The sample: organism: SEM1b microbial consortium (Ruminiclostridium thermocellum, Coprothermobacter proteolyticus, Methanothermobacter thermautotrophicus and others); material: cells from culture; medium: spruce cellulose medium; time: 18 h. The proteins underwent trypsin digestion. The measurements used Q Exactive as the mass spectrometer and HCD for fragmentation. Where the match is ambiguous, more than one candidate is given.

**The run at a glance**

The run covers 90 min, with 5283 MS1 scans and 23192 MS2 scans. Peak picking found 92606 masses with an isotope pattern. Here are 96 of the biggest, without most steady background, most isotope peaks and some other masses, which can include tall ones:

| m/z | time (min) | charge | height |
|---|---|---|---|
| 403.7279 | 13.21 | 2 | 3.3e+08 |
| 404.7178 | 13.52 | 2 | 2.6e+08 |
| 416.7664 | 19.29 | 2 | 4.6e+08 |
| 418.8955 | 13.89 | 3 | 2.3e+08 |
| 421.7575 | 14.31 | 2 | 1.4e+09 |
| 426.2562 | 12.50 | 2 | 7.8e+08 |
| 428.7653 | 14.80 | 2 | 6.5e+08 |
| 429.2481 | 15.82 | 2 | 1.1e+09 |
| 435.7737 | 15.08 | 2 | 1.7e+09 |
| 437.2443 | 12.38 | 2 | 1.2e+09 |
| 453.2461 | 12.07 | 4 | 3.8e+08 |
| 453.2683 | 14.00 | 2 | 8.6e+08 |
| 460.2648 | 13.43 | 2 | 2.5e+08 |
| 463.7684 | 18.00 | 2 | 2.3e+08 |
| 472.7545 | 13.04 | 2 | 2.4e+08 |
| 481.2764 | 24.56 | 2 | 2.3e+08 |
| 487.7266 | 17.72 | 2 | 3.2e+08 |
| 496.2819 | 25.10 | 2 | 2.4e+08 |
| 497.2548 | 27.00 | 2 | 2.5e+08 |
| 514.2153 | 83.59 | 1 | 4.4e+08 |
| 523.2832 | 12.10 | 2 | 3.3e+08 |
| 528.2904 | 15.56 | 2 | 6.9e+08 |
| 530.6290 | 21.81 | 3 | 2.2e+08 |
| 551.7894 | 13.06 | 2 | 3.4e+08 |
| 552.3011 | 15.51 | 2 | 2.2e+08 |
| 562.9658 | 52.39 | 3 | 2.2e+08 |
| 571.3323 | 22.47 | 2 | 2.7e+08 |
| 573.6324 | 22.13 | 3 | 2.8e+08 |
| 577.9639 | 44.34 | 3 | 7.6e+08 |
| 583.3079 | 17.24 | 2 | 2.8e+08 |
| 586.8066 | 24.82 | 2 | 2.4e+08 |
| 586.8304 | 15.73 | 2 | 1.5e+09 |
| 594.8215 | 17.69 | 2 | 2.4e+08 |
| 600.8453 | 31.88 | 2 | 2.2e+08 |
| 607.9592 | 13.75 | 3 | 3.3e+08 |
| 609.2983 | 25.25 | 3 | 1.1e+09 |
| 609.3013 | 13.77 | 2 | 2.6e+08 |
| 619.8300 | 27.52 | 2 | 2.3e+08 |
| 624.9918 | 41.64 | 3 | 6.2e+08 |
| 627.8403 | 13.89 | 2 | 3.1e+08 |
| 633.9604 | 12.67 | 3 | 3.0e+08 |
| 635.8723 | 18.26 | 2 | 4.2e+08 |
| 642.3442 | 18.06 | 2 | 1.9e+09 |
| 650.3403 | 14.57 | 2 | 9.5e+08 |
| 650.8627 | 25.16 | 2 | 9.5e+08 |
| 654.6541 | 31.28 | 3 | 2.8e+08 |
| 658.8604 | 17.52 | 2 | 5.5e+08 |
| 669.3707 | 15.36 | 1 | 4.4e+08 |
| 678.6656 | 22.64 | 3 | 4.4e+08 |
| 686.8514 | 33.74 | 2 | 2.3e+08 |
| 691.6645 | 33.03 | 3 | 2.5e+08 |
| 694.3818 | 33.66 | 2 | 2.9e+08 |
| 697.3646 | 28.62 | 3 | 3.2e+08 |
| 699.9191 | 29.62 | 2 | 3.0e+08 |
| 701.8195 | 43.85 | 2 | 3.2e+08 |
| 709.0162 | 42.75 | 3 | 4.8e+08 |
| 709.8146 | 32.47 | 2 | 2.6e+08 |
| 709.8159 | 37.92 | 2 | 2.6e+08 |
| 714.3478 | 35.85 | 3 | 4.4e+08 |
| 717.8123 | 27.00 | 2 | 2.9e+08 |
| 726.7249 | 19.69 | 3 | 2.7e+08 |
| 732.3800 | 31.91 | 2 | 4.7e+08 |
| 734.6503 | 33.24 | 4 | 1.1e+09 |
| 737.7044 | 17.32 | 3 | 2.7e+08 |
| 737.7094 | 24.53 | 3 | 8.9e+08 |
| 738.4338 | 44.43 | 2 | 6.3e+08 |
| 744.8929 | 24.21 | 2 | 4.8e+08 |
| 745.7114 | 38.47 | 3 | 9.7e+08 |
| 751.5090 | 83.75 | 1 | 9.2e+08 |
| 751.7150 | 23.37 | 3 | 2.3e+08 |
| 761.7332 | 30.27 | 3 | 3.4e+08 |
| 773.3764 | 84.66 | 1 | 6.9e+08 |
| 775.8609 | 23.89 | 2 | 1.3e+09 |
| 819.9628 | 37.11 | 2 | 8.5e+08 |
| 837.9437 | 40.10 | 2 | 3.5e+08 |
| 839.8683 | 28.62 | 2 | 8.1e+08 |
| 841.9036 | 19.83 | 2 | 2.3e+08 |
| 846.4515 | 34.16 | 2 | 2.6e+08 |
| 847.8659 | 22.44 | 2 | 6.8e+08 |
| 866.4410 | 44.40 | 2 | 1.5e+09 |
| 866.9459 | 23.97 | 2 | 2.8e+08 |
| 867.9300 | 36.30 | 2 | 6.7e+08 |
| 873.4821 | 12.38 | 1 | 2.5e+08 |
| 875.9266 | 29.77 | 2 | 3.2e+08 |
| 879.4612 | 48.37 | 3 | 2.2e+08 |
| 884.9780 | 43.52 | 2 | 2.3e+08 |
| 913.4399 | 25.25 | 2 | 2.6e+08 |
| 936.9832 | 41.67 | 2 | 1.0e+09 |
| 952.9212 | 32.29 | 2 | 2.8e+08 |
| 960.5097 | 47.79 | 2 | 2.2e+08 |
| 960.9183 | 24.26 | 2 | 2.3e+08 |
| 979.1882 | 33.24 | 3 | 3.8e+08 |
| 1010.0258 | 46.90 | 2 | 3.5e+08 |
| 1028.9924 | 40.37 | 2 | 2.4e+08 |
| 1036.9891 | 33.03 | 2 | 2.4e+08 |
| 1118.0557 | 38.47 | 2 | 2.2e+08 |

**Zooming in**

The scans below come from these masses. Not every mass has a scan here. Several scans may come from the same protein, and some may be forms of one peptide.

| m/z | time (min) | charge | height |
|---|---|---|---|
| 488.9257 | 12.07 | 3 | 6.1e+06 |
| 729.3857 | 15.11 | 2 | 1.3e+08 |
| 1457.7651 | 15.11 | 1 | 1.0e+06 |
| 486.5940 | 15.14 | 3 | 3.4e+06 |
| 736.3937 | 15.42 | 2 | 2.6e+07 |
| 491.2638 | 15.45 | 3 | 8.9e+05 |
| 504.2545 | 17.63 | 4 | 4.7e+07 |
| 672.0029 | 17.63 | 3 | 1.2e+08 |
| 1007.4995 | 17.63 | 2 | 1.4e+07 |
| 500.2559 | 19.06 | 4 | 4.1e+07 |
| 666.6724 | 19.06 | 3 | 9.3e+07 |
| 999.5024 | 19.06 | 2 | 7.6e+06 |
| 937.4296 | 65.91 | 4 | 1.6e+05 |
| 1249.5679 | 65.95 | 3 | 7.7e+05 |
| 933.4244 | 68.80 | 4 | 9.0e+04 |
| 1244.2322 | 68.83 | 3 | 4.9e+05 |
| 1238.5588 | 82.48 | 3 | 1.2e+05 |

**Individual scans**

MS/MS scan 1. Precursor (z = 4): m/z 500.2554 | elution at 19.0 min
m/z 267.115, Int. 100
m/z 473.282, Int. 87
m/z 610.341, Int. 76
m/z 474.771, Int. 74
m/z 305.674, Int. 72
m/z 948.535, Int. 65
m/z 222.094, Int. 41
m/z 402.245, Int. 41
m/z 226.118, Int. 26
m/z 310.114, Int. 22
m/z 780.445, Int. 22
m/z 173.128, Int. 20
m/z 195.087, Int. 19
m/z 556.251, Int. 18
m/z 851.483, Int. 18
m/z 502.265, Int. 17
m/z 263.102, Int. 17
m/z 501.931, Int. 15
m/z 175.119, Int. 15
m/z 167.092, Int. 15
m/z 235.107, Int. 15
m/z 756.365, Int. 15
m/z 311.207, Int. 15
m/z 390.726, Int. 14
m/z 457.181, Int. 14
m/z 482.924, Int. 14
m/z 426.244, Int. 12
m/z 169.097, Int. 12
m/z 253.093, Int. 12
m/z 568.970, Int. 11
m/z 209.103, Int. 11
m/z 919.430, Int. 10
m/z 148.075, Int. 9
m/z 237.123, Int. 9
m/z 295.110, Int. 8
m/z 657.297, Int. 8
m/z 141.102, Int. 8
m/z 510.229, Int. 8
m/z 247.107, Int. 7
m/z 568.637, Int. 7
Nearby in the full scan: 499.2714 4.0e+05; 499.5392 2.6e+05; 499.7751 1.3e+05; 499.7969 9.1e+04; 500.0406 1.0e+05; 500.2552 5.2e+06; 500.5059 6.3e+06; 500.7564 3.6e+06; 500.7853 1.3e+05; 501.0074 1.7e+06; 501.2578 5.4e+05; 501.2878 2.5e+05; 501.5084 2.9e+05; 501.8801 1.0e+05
Fragment annotation: 175.119 y1, 402.245 y4, 473.282 y5, 610.341 y6, 305.674 y6(2+), 780.445 y8, 390.726 y8(2+), 851.483 y9, 426.244 y9(2+), 948.535 y10, 474.771 y10(2+), 482.924 y14(3+), 501.931 y15(3+), 568.637 y17(3+), 295.110 b2, 267.115 a2, 141.102 int(PA-28), 167.092 int(GH-28), 169.097 int(PA), 195.087 int(GH), 209.103 int(HA), 226.118 int(PAG), 235.107 int(DF-28), 253.093 int(HD), 263.102 int(DF), 310.114 int(GHD), 457.181 int(GHDF), 502.265 y15(3+) 13C, 568.970 y17(3+) 13C
Interpretation: MYTVGHDFVPAGIHAGGLR
P(correct): 0.99
Other possibilities: none
Protein: Tryptophan synthase beta chain (trpB, A3DER4, Acetivibrio thermocellus)

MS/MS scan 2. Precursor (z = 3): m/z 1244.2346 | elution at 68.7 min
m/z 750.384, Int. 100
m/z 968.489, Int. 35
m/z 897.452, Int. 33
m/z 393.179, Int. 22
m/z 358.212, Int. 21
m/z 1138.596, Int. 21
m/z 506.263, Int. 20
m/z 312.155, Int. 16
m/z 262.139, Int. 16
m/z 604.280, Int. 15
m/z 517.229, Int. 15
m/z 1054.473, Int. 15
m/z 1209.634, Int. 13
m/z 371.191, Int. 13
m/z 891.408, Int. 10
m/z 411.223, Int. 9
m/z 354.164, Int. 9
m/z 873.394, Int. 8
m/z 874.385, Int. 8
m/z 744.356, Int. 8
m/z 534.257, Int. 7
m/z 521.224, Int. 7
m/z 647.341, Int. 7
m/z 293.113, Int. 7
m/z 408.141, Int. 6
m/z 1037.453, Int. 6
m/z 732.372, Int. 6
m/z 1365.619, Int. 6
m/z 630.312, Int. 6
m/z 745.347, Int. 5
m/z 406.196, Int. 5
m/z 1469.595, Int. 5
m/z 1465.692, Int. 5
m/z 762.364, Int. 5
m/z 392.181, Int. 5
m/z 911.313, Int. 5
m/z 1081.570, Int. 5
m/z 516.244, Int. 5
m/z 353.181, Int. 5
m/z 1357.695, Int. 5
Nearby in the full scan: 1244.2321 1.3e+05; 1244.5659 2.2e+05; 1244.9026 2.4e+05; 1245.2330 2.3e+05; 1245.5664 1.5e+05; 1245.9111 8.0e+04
Fragment annotation: 262.139 y2, 393.179 y3, 506.263 y4, 750.384 y6, 897.452 y7, 968.489 y8, 1081.570 y9, 1138.596 y10, 1209.634 y11, 371.191 b3, 534.257 b4, 647.341 b5, 762.364 b6, 891.408 b7, 1054.473 b8, 1365.619 b11, 732.372 y6-18, 353.181 b3-18, 354.164 b3-17, 516.244 b4-18, 517.229 b4-17, 630.312 b5-17, 744.356 b6-18, 873.394 b7-18, 874.385 b7-17, 1037.453 b8-17, 293.113 int(EY), 312.155 int(PDV), 358.212 int(PFL), 392.181 int(YLD), 406.196 int(LEY), 408.141 int(DEY), 411.223 int(PDVV), 521.224 int(EYLD), 604.280 int(PFLMD)
Interpretation: QLEYLDEYPDVVFAC[Carbamidomethyl]C[Carbamidomethyl]GGGSNFAGIAFPFLMDK
P(correct): 0.99
Other possibilities: none
Protein: Tryptophan synthase beta chain (trpB, A3DER4, Acetivibrio thermocellus)

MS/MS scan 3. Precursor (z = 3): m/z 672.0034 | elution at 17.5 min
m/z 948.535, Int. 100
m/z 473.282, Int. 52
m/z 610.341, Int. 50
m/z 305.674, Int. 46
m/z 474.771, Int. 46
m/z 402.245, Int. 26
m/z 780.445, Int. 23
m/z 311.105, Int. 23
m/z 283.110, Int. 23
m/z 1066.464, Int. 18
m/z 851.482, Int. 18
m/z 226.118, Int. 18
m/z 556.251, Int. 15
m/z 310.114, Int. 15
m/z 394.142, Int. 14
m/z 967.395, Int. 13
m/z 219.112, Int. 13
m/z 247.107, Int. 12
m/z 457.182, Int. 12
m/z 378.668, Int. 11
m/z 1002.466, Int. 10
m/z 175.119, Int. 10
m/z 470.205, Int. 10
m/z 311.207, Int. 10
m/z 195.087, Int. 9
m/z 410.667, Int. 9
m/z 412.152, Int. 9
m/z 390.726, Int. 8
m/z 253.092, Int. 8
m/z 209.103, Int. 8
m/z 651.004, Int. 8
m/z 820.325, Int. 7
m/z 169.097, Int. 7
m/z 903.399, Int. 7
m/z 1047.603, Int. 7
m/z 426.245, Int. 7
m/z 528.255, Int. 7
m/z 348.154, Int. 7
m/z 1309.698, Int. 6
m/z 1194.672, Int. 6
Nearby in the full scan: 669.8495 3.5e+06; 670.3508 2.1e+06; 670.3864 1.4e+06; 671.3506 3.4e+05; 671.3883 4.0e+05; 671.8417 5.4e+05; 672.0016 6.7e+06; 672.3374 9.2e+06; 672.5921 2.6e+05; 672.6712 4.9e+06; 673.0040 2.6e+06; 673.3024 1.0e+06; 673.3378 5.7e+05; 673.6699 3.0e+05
Against scan 1, this peptide measures about 16.00 Da heavier. Recurring here: scan 1's y6, y6(2+), y8, y8(2+), y9, y9(2+), y10 and y10(2+). Moved by the same mass: scan 1's b2 to 311.105.
Fragment annotation: 175.119 y1, 402.245 y4, 473.282 y5, 610.341 y6, 305.674 y6(2+), 780.445 y8, 390.726 y8(2+), 851.482 y9, 426.245 y9(2+), 948.535 y10, 474.771 y10(2+), 1047.603 y11, 1194.672 y12, 1309.698 y13, 311.105 b2, 412.152 b3, 820.325 b7, 410.667 b7(2+), 967.395 b8, 1066.464 b9, 247.107 b2-64, 348.154 b3-64, 394.142 b3-18, 903.399 b8-64, 1002.466 b9-64, 283.110 a2, 169.097 int(PA), 195.087 int(GH), 209.103 int(HA), 226.118 int(PAG), 253.092 int(HD), 310.114 int(GHD), 457.182 int(GHDF)
Interpretation: M[Oxidation]YTVGHDFVPAGIHAGGLR
P(correct): 0.99
Other possibilities: none
Protein: Tryptophan synthase beta chain (trpB, A3DER4, Acetivibrio thermocellus)

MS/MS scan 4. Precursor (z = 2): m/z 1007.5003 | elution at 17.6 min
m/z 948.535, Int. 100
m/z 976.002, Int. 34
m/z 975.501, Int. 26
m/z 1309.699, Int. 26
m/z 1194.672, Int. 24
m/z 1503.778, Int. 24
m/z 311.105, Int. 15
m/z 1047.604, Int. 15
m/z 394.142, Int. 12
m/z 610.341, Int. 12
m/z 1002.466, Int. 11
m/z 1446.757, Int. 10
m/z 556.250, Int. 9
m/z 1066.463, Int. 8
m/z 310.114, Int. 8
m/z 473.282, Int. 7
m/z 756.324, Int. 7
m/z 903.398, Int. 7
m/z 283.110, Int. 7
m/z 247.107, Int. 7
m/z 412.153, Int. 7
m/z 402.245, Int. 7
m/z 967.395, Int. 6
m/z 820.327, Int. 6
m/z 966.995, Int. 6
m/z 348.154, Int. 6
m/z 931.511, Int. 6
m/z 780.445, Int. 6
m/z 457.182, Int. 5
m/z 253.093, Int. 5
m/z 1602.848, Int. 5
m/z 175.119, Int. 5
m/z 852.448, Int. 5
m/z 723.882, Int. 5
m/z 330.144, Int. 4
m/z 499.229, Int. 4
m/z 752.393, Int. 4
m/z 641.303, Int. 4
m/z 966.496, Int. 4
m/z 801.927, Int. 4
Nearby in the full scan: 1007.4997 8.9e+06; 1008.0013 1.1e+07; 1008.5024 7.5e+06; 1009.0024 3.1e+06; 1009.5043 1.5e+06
The same neutral mass as scan 3, in a different charge state and at about the same time. Shared peaks include that scan's y4, y5, y6, y8, y10, y11, y12 and y13.
Fragment annotation: 175.119 y1, 402.245 y4, 473.282 y5, 610.341 y6, 780.445 y8, 948.535 y10, 1047.604 y11, 1194.672 y12, 1309.699 y13, 1446.757 y14, 723.882 y14(2+), 1503.778 y15, 752.393 y15(2+), 1602.848 y16, 801.927 y16(2+), 852.448 y17(2+), 311.105 b2, 412.153 b3, 820.327 b7, 967.395 b8, 1066.463 b9, 931.511 y10-17, 247.107 b2-64, 348.154 b3-64, 394.142 b3-18, 641.303 b6-64, 903.398 b8-64, 1002.466 b9-64, 283.110 a2, 975.501 precursor-64(2+), 253.093 int(HD), 310.114 int(GHD), 457.182 int(GHDF), 499.229 int(HDFV), 976.002 precursor-64(2+) 13C
Interpretation: M[Oxidation]YTVGHDFVPAGIHAGGLR
P(correct): 0.99
Other possibilities: none
Protein: Tryptophan synthase beta chain (trpB, A3DER4, Acetivibrio thermocellus)

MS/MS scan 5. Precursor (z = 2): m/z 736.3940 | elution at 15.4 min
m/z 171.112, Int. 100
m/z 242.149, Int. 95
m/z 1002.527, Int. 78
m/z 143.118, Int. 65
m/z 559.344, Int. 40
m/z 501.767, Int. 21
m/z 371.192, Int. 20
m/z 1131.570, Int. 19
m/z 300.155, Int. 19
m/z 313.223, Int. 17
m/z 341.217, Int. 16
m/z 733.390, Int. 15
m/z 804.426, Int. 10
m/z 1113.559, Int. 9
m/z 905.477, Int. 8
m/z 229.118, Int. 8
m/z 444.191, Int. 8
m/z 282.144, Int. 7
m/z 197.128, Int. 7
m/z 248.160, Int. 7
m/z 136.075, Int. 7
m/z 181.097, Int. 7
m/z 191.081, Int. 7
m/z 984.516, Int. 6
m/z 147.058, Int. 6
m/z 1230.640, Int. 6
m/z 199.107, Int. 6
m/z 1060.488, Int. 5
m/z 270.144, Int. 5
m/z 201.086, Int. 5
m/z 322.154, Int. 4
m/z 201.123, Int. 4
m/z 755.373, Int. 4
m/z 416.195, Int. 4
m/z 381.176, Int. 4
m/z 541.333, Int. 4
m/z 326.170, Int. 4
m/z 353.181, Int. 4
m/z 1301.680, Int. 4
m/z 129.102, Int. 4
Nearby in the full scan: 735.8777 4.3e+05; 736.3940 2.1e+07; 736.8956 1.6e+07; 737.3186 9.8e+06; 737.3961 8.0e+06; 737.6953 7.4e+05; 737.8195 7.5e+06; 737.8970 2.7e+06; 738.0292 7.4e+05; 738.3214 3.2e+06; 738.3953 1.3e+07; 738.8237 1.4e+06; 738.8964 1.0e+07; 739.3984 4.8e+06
Fragment annotation: 248.160 y2, 559.344 y5, 733.390 y6, 804.426 y7, 905.477 y8, 1002.527 y9, 501.767 y9(2+), 1131.570 y10, 1230.640 y11, 1301.680 y12, 171.112 b2, 242.149 b3, 341.217 b4, 129.102 y1-18, 541.333 y5-18, 984.516 y9-18, 1113.559 y10-18, 143.118 a2, 313.223 a4, 181.097 int(PT-18), 199.107 int(PT), 201.123 int(VE-28), 229.118 int(VE), 270.144 int(PTA), 282.144 int(AVE-18), 300.155 int(AVE), 326.170 int(VEP), 444.191 int(PTAC[Propionamide])
Interpretation: AVAVEPTAC[Propionamide]PTLTK
P(correct): 0.90
Other possibilities: none
Protein: Tryptophan synthase beta chain (trpB, A3DER4, Acetivibrio thermocellus)

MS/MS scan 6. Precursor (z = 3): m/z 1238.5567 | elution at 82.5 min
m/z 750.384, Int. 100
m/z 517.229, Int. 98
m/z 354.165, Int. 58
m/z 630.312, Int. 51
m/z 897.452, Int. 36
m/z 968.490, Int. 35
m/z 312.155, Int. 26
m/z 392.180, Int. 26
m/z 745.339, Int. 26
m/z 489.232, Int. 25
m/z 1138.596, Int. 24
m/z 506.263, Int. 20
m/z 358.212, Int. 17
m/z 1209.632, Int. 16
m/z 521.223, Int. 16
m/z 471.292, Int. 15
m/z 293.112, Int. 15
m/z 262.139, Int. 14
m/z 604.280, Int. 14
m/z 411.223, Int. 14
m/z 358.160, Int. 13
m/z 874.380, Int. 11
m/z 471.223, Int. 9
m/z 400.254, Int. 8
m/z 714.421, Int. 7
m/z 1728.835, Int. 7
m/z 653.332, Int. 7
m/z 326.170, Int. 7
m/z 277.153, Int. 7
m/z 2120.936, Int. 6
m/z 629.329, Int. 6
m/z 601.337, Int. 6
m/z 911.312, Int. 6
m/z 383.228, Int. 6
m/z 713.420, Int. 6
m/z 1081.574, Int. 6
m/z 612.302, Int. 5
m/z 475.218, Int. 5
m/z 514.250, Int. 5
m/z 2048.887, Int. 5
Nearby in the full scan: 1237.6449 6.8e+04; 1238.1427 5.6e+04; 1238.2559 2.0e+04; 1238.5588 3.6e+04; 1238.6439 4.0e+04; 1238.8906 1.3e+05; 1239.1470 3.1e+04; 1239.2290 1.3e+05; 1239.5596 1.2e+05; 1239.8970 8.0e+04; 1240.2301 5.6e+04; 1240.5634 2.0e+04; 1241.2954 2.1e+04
Compared with scan 2, this peptide measures about 17.03 Da lighter. The peaks in common include that scan's y2, y4, y6, y7, y8, y9, y10 and y11. Moved by the same mass: that scan's b3 to 354.165, b4 to 517.229, b5 to 630.312, b6 to 745.339, b7 to 874.380.
Fragment annotation: 262.139 y2, 506.263 y4, 653.332 y5, 750.384 y6, 897.452 y7, 968.490 y8, 1081.574 y9, 1138.596 y10, 1209.632 y11, 1728.835 y17, 2048.887 y19, 354.165 b3, 517.229 b4, 630.312 b5, 745.339 b6, 874.380 b7, 489.232 y4-17, 612.302 b5-18, 326.170 a3, 277.153 int(YL), 293.112 int(EY), 312.155 int(PDV), 358.160 int(LDE), 358.212 int(PFL), 392.180 int(YLD), 411.223 int(PDVV), 475.218 int(YPDV), 521.223 int(EYLD), 604.280 int(PFLMD), 629.329 int(PDVVFA)
Interpretation: [Gln->pyro-Glu]-QLEYLDEYPDVVFAC[Carbamidomethyl]C[Carbamidomethyl]GGGSNFAGIAFPFLMDK
P(correct): 0.99
Other possibilities: none
Protein: Tryptophan synthase beta chain (trpB, A3DER4, Acetivibrio thermocellus)

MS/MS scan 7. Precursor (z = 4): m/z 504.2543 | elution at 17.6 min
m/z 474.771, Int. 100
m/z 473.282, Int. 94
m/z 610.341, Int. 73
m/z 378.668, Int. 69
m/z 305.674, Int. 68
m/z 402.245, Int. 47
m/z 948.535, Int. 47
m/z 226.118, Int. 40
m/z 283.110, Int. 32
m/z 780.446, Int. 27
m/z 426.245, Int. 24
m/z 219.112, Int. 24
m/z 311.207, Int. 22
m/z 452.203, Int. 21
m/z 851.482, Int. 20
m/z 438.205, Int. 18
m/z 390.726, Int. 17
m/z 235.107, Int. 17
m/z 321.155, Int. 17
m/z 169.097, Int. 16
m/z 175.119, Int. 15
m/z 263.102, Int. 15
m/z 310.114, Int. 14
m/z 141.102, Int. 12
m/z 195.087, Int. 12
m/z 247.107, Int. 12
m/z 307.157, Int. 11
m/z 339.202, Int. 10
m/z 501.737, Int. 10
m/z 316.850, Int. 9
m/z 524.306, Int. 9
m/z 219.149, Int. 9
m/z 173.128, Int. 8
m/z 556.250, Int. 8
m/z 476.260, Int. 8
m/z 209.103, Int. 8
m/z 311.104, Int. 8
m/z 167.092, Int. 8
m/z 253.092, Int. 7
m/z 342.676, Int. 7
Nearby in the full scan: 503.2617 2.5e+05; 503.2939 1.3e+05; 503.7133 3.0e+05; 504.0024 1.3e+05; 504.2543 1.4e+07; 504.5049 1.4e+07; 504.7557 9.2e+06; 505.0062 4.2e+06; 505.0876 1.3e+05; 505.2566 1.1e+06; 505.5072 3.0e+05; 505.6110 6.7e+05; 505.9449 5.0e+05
The same neutral mass as scan 3, at another charge and at about the same time. Recurring here: scan 3's y6, y6(2+), y8, y8(2+), y9, y9(2+), y10 and y10(2+).
Fragment annotation: 175.119 y1, 402.245 y4, 473.282 y5, 610.341 y6, 305.674 y6(2+), 780.446 y8, 390.726 y8(2+), 851.482 y9, 426.245 y9(2+), 948.535 y10, 474.771 y10(2+), 316.850 y10(3+), 524.306 y11(2+), 311.104 b2, 247.107 b2-64, 283.110 a2, 141.102 int(PA-28), 167.092 int(GH-28), 169.097 int(PA), 195.087 int(GH), 209.103 int(HA), 226.118 int(PAG), 235.107 int(DF-28), 253.092 int(HD), 263.102 int(DF), 310.114 int(GHD), 339.202 int(PAGI), 476.260 int(PAGIH)
Interpretation: M[Oxidation]YTVGHDFVPAGIHAGGLR
P(correct): 0.99
Other possibilities: none
Protein: Tryptophan synthase beta chain (trpB, A3DER4, Acetivibrio thermocellus)

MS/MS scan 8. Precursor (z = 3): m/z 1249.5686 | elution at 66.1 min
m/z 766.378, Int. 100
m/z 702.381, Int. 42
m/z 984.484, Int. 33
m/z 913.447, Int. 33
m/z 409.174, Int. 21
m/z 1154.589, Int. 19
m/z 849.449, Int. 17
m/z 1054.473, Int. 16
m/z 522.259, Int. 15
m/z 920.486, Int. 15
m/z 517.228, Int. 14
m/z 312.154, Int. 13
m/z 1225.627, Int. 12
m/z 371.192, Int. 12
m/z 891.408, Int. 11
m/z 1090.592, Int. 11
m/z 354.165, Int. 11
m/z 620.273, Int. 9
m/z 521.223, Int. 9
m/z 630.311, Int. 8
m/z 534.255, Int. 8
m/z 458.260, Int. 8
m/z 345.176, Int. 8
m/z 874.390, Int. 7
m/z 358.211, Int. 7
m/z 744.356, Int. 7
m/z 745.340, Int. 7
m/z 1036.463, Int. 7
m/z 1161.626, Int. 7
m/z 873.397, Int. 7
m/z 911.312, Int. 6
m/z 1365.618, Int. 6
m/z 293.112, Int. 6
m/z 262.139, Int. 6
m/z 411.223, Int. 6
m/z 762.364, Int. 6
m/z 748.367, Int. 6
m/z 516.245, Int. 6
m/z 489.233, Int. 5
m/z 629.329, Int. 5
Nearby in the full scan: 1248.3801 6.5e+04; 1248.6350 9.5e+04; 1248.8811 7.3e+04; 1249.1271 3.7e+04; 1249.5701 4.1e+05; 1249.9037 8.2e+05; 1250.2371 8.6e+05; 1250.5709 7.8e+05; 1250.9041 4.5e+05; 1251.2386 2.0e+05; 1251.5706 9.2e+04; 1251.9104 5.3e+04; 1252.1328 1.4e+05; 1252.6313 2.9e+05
Relative to scan 2, the neutral mass is about 16.00 Da heavier. Shared peaks include scan 2's b3, b4, b6, b7, b8, b11 and y2. Shifted by that mass: scan 2's y3 to 409.174, y4 to 522.259, y6 to 766.378, y7 to 913.447, y8 to 984.484.
Fragment annotation: 262.139 y2, 409.174 y3, 522.259 y4, 766.378 y6, 913.447 y7, 984.484 y8, 1154.589 y10, 1225.627 y11, 371.192 b3, 534.255 b4, 762.364 b6, 891.408 b7, 1054.473 b8, 1365.618 b11, 345.176 y3-64, 458.260 y4-64, 702.381 y6-64, 748.367 y6-18, 849.449 y7-64, 920.486 y8-64, 1090.592 y10-64, 1161.626 y11-64, 354.165 b3-17, 516.245 b4-18, 517.228 b4-17, 629.329 b5-18, 630.311 b5-17, 744.356 b6-18, 745.340 b6-17, 873.397 b7-18, 1036.463 b8-18, 293.112 int(EY), 312.154 int(PDV), 358.211 int(PFL), 411.223 int(PDVV), 521.223 int(EYLD), 620.273 int(PFLM[Oxidation]D)
Interpretation: QLEYLDEYPDVVFAC[Carbamidomethyl]C[Carbamidomethyl]GGGSNFAGIAFPFLM[Oxidation]DK
P(correct): 0.90
Other possibilities: none
Protein: Tryptophan synthase beta chain (trpB, A3DER4, Acetivibrio thermocellus)

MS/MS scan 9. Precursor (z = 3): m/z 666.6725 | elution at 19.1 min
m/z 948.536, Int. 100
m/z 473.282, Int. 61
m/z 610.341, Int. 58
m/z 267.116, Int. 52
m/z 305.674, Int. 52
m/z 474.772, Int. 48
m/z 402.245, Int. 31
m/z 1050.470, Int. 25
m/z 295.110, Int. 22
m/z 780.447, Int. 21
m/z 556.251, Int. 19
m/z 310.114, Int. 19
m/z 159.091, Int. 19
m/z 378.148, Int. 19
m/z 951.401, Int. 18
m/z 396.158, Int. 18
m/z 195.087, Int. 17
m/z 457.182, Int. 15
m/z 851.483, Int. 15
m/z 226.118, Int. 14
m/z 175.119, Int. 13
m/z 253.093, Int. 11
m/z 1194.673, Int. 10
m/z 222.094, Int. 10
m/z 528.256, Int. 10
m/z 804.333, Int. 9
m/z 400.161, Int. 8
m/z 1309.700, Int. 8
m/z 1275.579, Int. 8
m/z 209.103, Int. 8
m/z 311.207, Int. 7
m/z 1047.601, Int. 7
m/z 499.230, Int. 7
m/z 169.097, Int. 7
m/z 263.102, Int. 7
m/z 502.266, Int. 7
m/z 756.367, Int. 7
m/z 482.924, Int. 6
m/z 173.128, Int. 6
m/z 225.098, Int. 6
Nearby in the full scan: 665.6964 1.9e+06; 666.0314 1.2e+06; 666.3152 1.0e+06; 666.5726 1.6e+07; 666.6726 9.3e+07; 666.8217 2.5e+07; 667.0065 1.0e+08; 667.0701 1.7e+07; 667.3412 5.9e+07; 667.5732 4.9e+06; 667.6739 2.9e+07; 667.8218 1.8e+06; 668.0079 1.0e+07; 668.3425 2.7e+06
Same neutral mass as scan 1, at another charge and at about the same time. Shared peaks include that scan's y4, y5, y6, y6(2+), y8, y9, y10 and y10(2+).
Fragment annotation: 175.119 y1, 402.245 y4, 473.282 y5, 610.341 y6, 305.674 y6(2+), 780.447 y8, 851.483 y9, 948.536 y10, 474.772 y10(2+), 1047.601 y11, 1194.673 y12, 1309.700 y13, 295.110 b2, 396.158 b3, 804.333 b7, 951.401 b8, 1050.470 b9, 1275.579 b12, 378.148 b3-18, 267.116 a2, 169.097 int(PA), 195.087 int(GH), 209.103 int(HA), 225.098 int(HD-28), 226.118 int(PAG), 253.093 int(HD), 263.102 int(DF), 310.114 int(GHD), 400.161 int(HDF), 457.182 int(GHDF), 499.230 int(HDFV)
Interpretation: MYTVGHDFVPAGIHAGGLR
P(correct): 0.99
Other possibilities: none
Protein: Tryptophan synthase beta chain (trpB, A3DER4, Acetivibrio thermocellus)

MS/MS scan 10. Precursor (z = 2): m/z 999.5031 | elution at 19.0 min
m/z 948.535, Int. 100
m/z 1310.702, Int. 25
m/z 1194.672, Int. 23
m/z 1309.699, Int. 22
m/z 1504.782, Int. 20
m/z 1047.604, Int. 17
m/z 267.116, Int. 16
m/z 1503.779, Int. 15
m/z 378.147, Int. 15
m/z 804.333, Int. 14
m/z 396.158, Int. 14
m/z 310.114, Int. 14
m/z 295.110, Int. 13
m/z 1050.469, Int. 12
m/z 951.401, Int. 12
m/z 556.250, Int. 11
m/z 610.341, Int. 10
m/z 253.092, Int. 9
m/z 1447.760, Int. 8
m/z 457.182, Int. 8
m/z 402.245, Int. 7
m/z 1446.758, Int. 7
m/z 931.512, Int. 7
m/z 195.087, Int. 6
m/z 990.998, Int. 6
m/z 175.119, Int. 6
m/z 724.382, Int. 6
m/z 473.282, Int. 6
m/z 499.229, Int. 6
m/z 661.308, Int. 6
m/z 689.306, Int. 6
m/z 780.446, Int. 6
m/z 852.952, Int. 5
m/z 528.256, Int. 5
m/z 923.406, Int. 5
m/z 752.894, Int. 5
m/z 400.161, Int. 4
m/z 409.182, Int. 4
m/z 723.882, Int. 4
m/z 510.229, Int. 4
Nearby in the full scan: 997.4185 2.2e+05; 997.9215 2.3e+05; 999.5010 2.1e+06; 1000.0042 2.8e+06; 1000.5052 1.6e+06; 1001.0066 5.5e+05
Same neutral mass as scan 1, at another charge and at about the same time. Shared peaks include scan 1's b2, y1, y4, y5, y6, y8 and y10.
Fragment annotation: 175.119 y1, 402.245 y4, 473.282 y5, 610.341 y6, 780.446 y8, 948.535 y10, 1047.604 y11, 1194.672 y12, 1309.699 y13, 1446.758 y14, 723.882 y14(2+), 1503.779 y15, 295.110 b2, 396.158 b3, 689.306 b6, 804.333 b7, 951.401 b8, 1050.469 b9, 931.512 y10-17, 378.147 b3-18, 267.116 a2, 661.308 a6, 923.406 a8, 990.998 precursor-17(2+), 195.087 int(GH), 253.092 int(HD), 310.114 int(GHD), 400.161 int(HDF), 409.182 int(VGHD), 457.182 int(GHDF), 499.229 int(HDFV), 724.382 y14(2+) 13C, 1310.702 y13 13C, 1447.760 y14 13C, 1504.782 y15 13C
Interpretation: MYTVGHDFVPAGIHAGGLR
P(correct): 0.99
Other possibilities: none
Protein: Tryptophan synthase beta chain (trpB, A3DER4, Acetivibrio thermocellus)

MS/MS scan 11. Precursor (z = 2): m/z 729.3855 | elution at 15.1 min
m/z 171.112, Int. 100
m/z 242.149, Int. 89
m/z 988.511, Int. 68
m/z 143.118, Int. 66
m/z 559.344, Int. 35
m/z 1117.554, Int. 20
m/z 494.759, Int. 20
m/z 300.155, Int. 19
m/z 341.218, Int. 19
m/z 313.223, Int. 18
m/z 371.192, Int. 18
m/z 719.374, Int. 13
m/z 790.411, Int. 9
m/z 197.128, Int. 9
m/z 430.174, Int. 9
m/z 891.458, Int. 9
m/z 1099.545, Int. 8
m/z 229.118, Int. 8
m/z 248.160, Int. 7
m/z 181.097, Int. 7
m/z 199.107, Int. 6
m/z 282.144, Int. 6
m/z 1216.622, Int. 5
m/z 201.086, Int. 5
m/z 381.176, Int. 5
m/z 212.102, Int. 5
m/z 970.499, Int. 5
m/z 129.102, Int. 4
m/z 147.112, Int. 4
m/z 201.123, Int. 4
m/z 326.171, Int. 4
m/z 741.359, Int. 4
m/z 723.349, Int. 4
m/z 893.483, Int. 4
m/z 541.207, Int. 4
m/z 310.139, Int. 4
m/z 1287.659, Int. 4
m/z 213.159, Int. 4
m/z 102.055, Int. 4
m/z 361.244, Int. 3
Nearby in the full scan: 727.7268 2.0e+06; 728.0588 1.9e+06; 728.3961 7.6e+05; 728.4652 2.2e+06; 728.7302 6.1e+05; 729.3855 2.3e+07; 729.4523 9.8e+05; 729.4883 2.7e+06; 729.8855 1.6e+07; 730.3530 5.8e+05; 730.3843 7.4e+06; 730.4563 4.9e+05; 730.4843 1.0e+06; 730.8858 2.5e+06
Relative to scan 5, this peptide measures about 14.02 Da lighter. Shared peaks include that scan's b2, b3, b4, y2 and y5. Shifted by that mass, divided by the ion's charge: scan 5's y6 to 719.374, y7 to 790.411, y8 to 891.458, y9 to 988.511, y9(2+) to 494.759.
Fragment annotation: 147.112 y1, 248.160 y2, 361.244 y3, 559.344 y5, 719.374 y6, 790.411 y7, 891.458 y8, 988.511 y9, 494.759 y9(2+), 1117.554 y10, 1216.622 y11, 1287.659 y12, 171.112 b2, 242.149 b3, 341.218 b4, 129.102 y1-18, 970.499 y9-18, 1099.545 y10-18, 143.118 a2, 313.223 a4, 181.097 int(PT-18), 199.107 int(PT), 201.123 int(VE-28), 229.118 int(VE), 282.144 int(AVE-18), 300.155 int(AVE), 326.171 int(VEP), 430.174 int(PTAC[Carbamidomethyl]), 102.055 immonium E
Interpretation: AVAVEPTAC[Carbamidomethyl]PTLTK
P(correct): 0.99
Other possibilities: none
Protein: Tryptophan synthase beta chain (trpB, A3DER4, Acetivibrio thermocellus)

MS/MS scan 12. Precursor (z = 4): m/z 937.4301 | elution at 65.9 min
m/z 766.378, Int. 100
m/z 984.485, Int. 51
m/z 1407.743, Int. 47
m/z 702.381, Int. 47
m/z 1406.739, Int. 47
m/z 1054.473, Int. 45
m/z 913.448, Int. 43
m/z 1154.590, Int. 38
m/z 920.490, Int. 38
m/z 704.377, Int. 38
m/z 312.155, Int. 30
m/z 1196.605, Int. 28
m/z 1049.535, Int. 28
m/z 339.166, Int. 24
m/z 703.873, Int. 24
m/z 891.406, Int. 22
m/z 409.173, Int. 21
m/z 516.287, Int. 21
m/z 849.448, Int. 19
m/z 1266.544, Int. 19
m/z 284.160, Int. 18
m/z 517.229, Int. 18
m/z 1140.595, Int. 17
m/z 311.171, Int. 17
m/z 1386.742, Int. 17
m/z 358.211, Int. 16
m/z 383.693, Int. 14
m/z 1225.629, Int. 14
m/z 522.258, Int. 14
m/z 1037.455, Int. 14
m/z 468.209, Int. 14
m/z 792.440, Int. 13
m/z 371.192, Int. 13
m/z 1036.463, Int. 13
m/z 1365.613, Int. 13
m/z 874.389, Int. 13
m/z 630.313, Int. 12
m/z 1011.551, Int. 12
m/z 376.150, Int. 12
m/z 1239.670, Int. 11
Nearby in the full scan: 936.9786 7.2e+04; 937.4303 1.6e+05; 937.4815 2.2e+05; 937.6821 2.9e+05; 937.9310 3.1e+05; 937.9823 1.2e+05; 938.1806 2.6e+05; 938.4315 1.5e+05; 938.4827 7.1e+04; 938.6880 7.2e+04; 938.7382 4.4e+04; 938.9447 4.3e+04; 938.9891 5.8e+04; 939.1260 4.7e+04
The same neutral mass as scan 8, in a different charge state and at about the same time. Recurring here: that scan's b11, y3, y4, y6, y7, y8, y10 and y11.
Fragment annotation: 409.173 y3, 522.258 y4, 766.378 y6, 383.693 y6(2+), 913.448 y7, 984.485 y8, 1154.590 y10, 1225.629 y11, 371.192 b3, 891.406 b7, 1054.473 b8, 1266.544 b10, 1365.613 b11, 702.381 y6-64, 849.448 y7-64, 920.490 y8-64, 517.229 b4-17, 630.313 b5-17, 874.389 b7-17, 1036.463 b8-18, 312.155 int(PDV), 358.211 int(PFL), 376.150 int(YPD)
Interpretation: QLEYLDEYPDVVFAC[Carbamidomethyl]C[Carbamidomethyl]GGGSNFAGIAFPFLM[Oxidation]DK
P(correct): 0.90
Other possibilities: none
Protein: Tryptophan synthase beta chain (trpB, A3DER4, Acetivibrio thermocellus)

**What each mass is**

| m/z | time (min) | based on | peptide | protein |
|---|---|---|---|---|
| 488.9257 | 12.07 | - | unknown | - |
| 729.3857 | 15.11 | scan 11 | AVAVEPTAC[Carbamidomethyl]PTLTK | trpB |
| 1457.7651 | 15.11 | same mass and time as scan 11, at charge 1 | AVAVEPTAC[Carbamidomethyl]PTLTK | trpB |
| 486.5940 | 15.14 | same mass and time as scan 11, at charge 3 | AVAVEPTAC[Carbamidomethyl]PTLTK | trpB |
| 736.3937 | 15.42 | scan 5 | AVAVEPTAC[Propionamide]PTLTK | trpB |
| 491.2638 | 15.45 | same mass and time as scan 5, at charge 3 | AVAVEPTAC[Propionamide]PTLTK | trpB |
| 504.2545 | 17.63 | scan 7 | M[Oxidation]YTVGHDFVPAGIHAGGLR | trpB |
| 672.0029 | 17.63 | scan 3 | M[Oxidation]YTVGHDFVPAGIHAGGLR | trpB |
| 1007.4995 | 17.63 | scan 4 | M[Oxidation]YTVGHDFVPAGIHAGGLR | trpB |
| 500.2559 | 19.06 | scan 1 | MYTVGHDFVPAGIHAGGLR | trpB |
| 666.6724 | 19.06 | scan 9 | MYTVGHDFVPAGIHAGGLR | trpB |
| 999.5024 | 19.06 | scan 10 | MYTVGHDFVPAGIHAGGLR | trpB |
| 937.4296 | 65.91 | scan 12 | QLEYLDEYPDVVFAC[Carbamidomethyl]C[Carbamidomethyl]GGGSNFAGIAFPFLM[Oxidation]DK | trpB |
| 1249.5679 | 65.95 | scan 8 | QLEYLDEYPDVVFAC[Carbamidomethyl]C[Carbamidomethyl]GGGSNFAGIAFPFLM[Oxidation]DK | trpB |
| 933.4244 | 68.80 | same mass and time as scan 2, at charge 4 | QLEYLDEYPDVVFAC[Carbamidomethyl]C[Carbamidomethyl]GGGSNFAGIAFPFLMDK | trpB |
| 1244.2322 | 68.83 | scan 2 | QLEYLDEYPDVVFAC[Carbamidomethyl]C[Carbamidomethyl]GGGSNFAGIAFPFLMDK | trpB |
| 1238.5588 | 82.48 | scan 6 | [Gln->pyro-Glu]-QLEYLDEYPDVVFAC[Carbamidomethyl]C[Carbamidomethyl]GGGSNFAGIAFPFLMDK | trpB |

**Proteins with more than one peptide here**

- Scans 1, 2, 3, 4, 5, 6, 7, 8, 9, 10, 11 and 12: 3 peptides of Tryptophan synthase beta chain (trpB, A3DER4, Acetivibrio thermocellus). These scans cover residues 251-283, 291-304 and 323-341 of its 454 residues.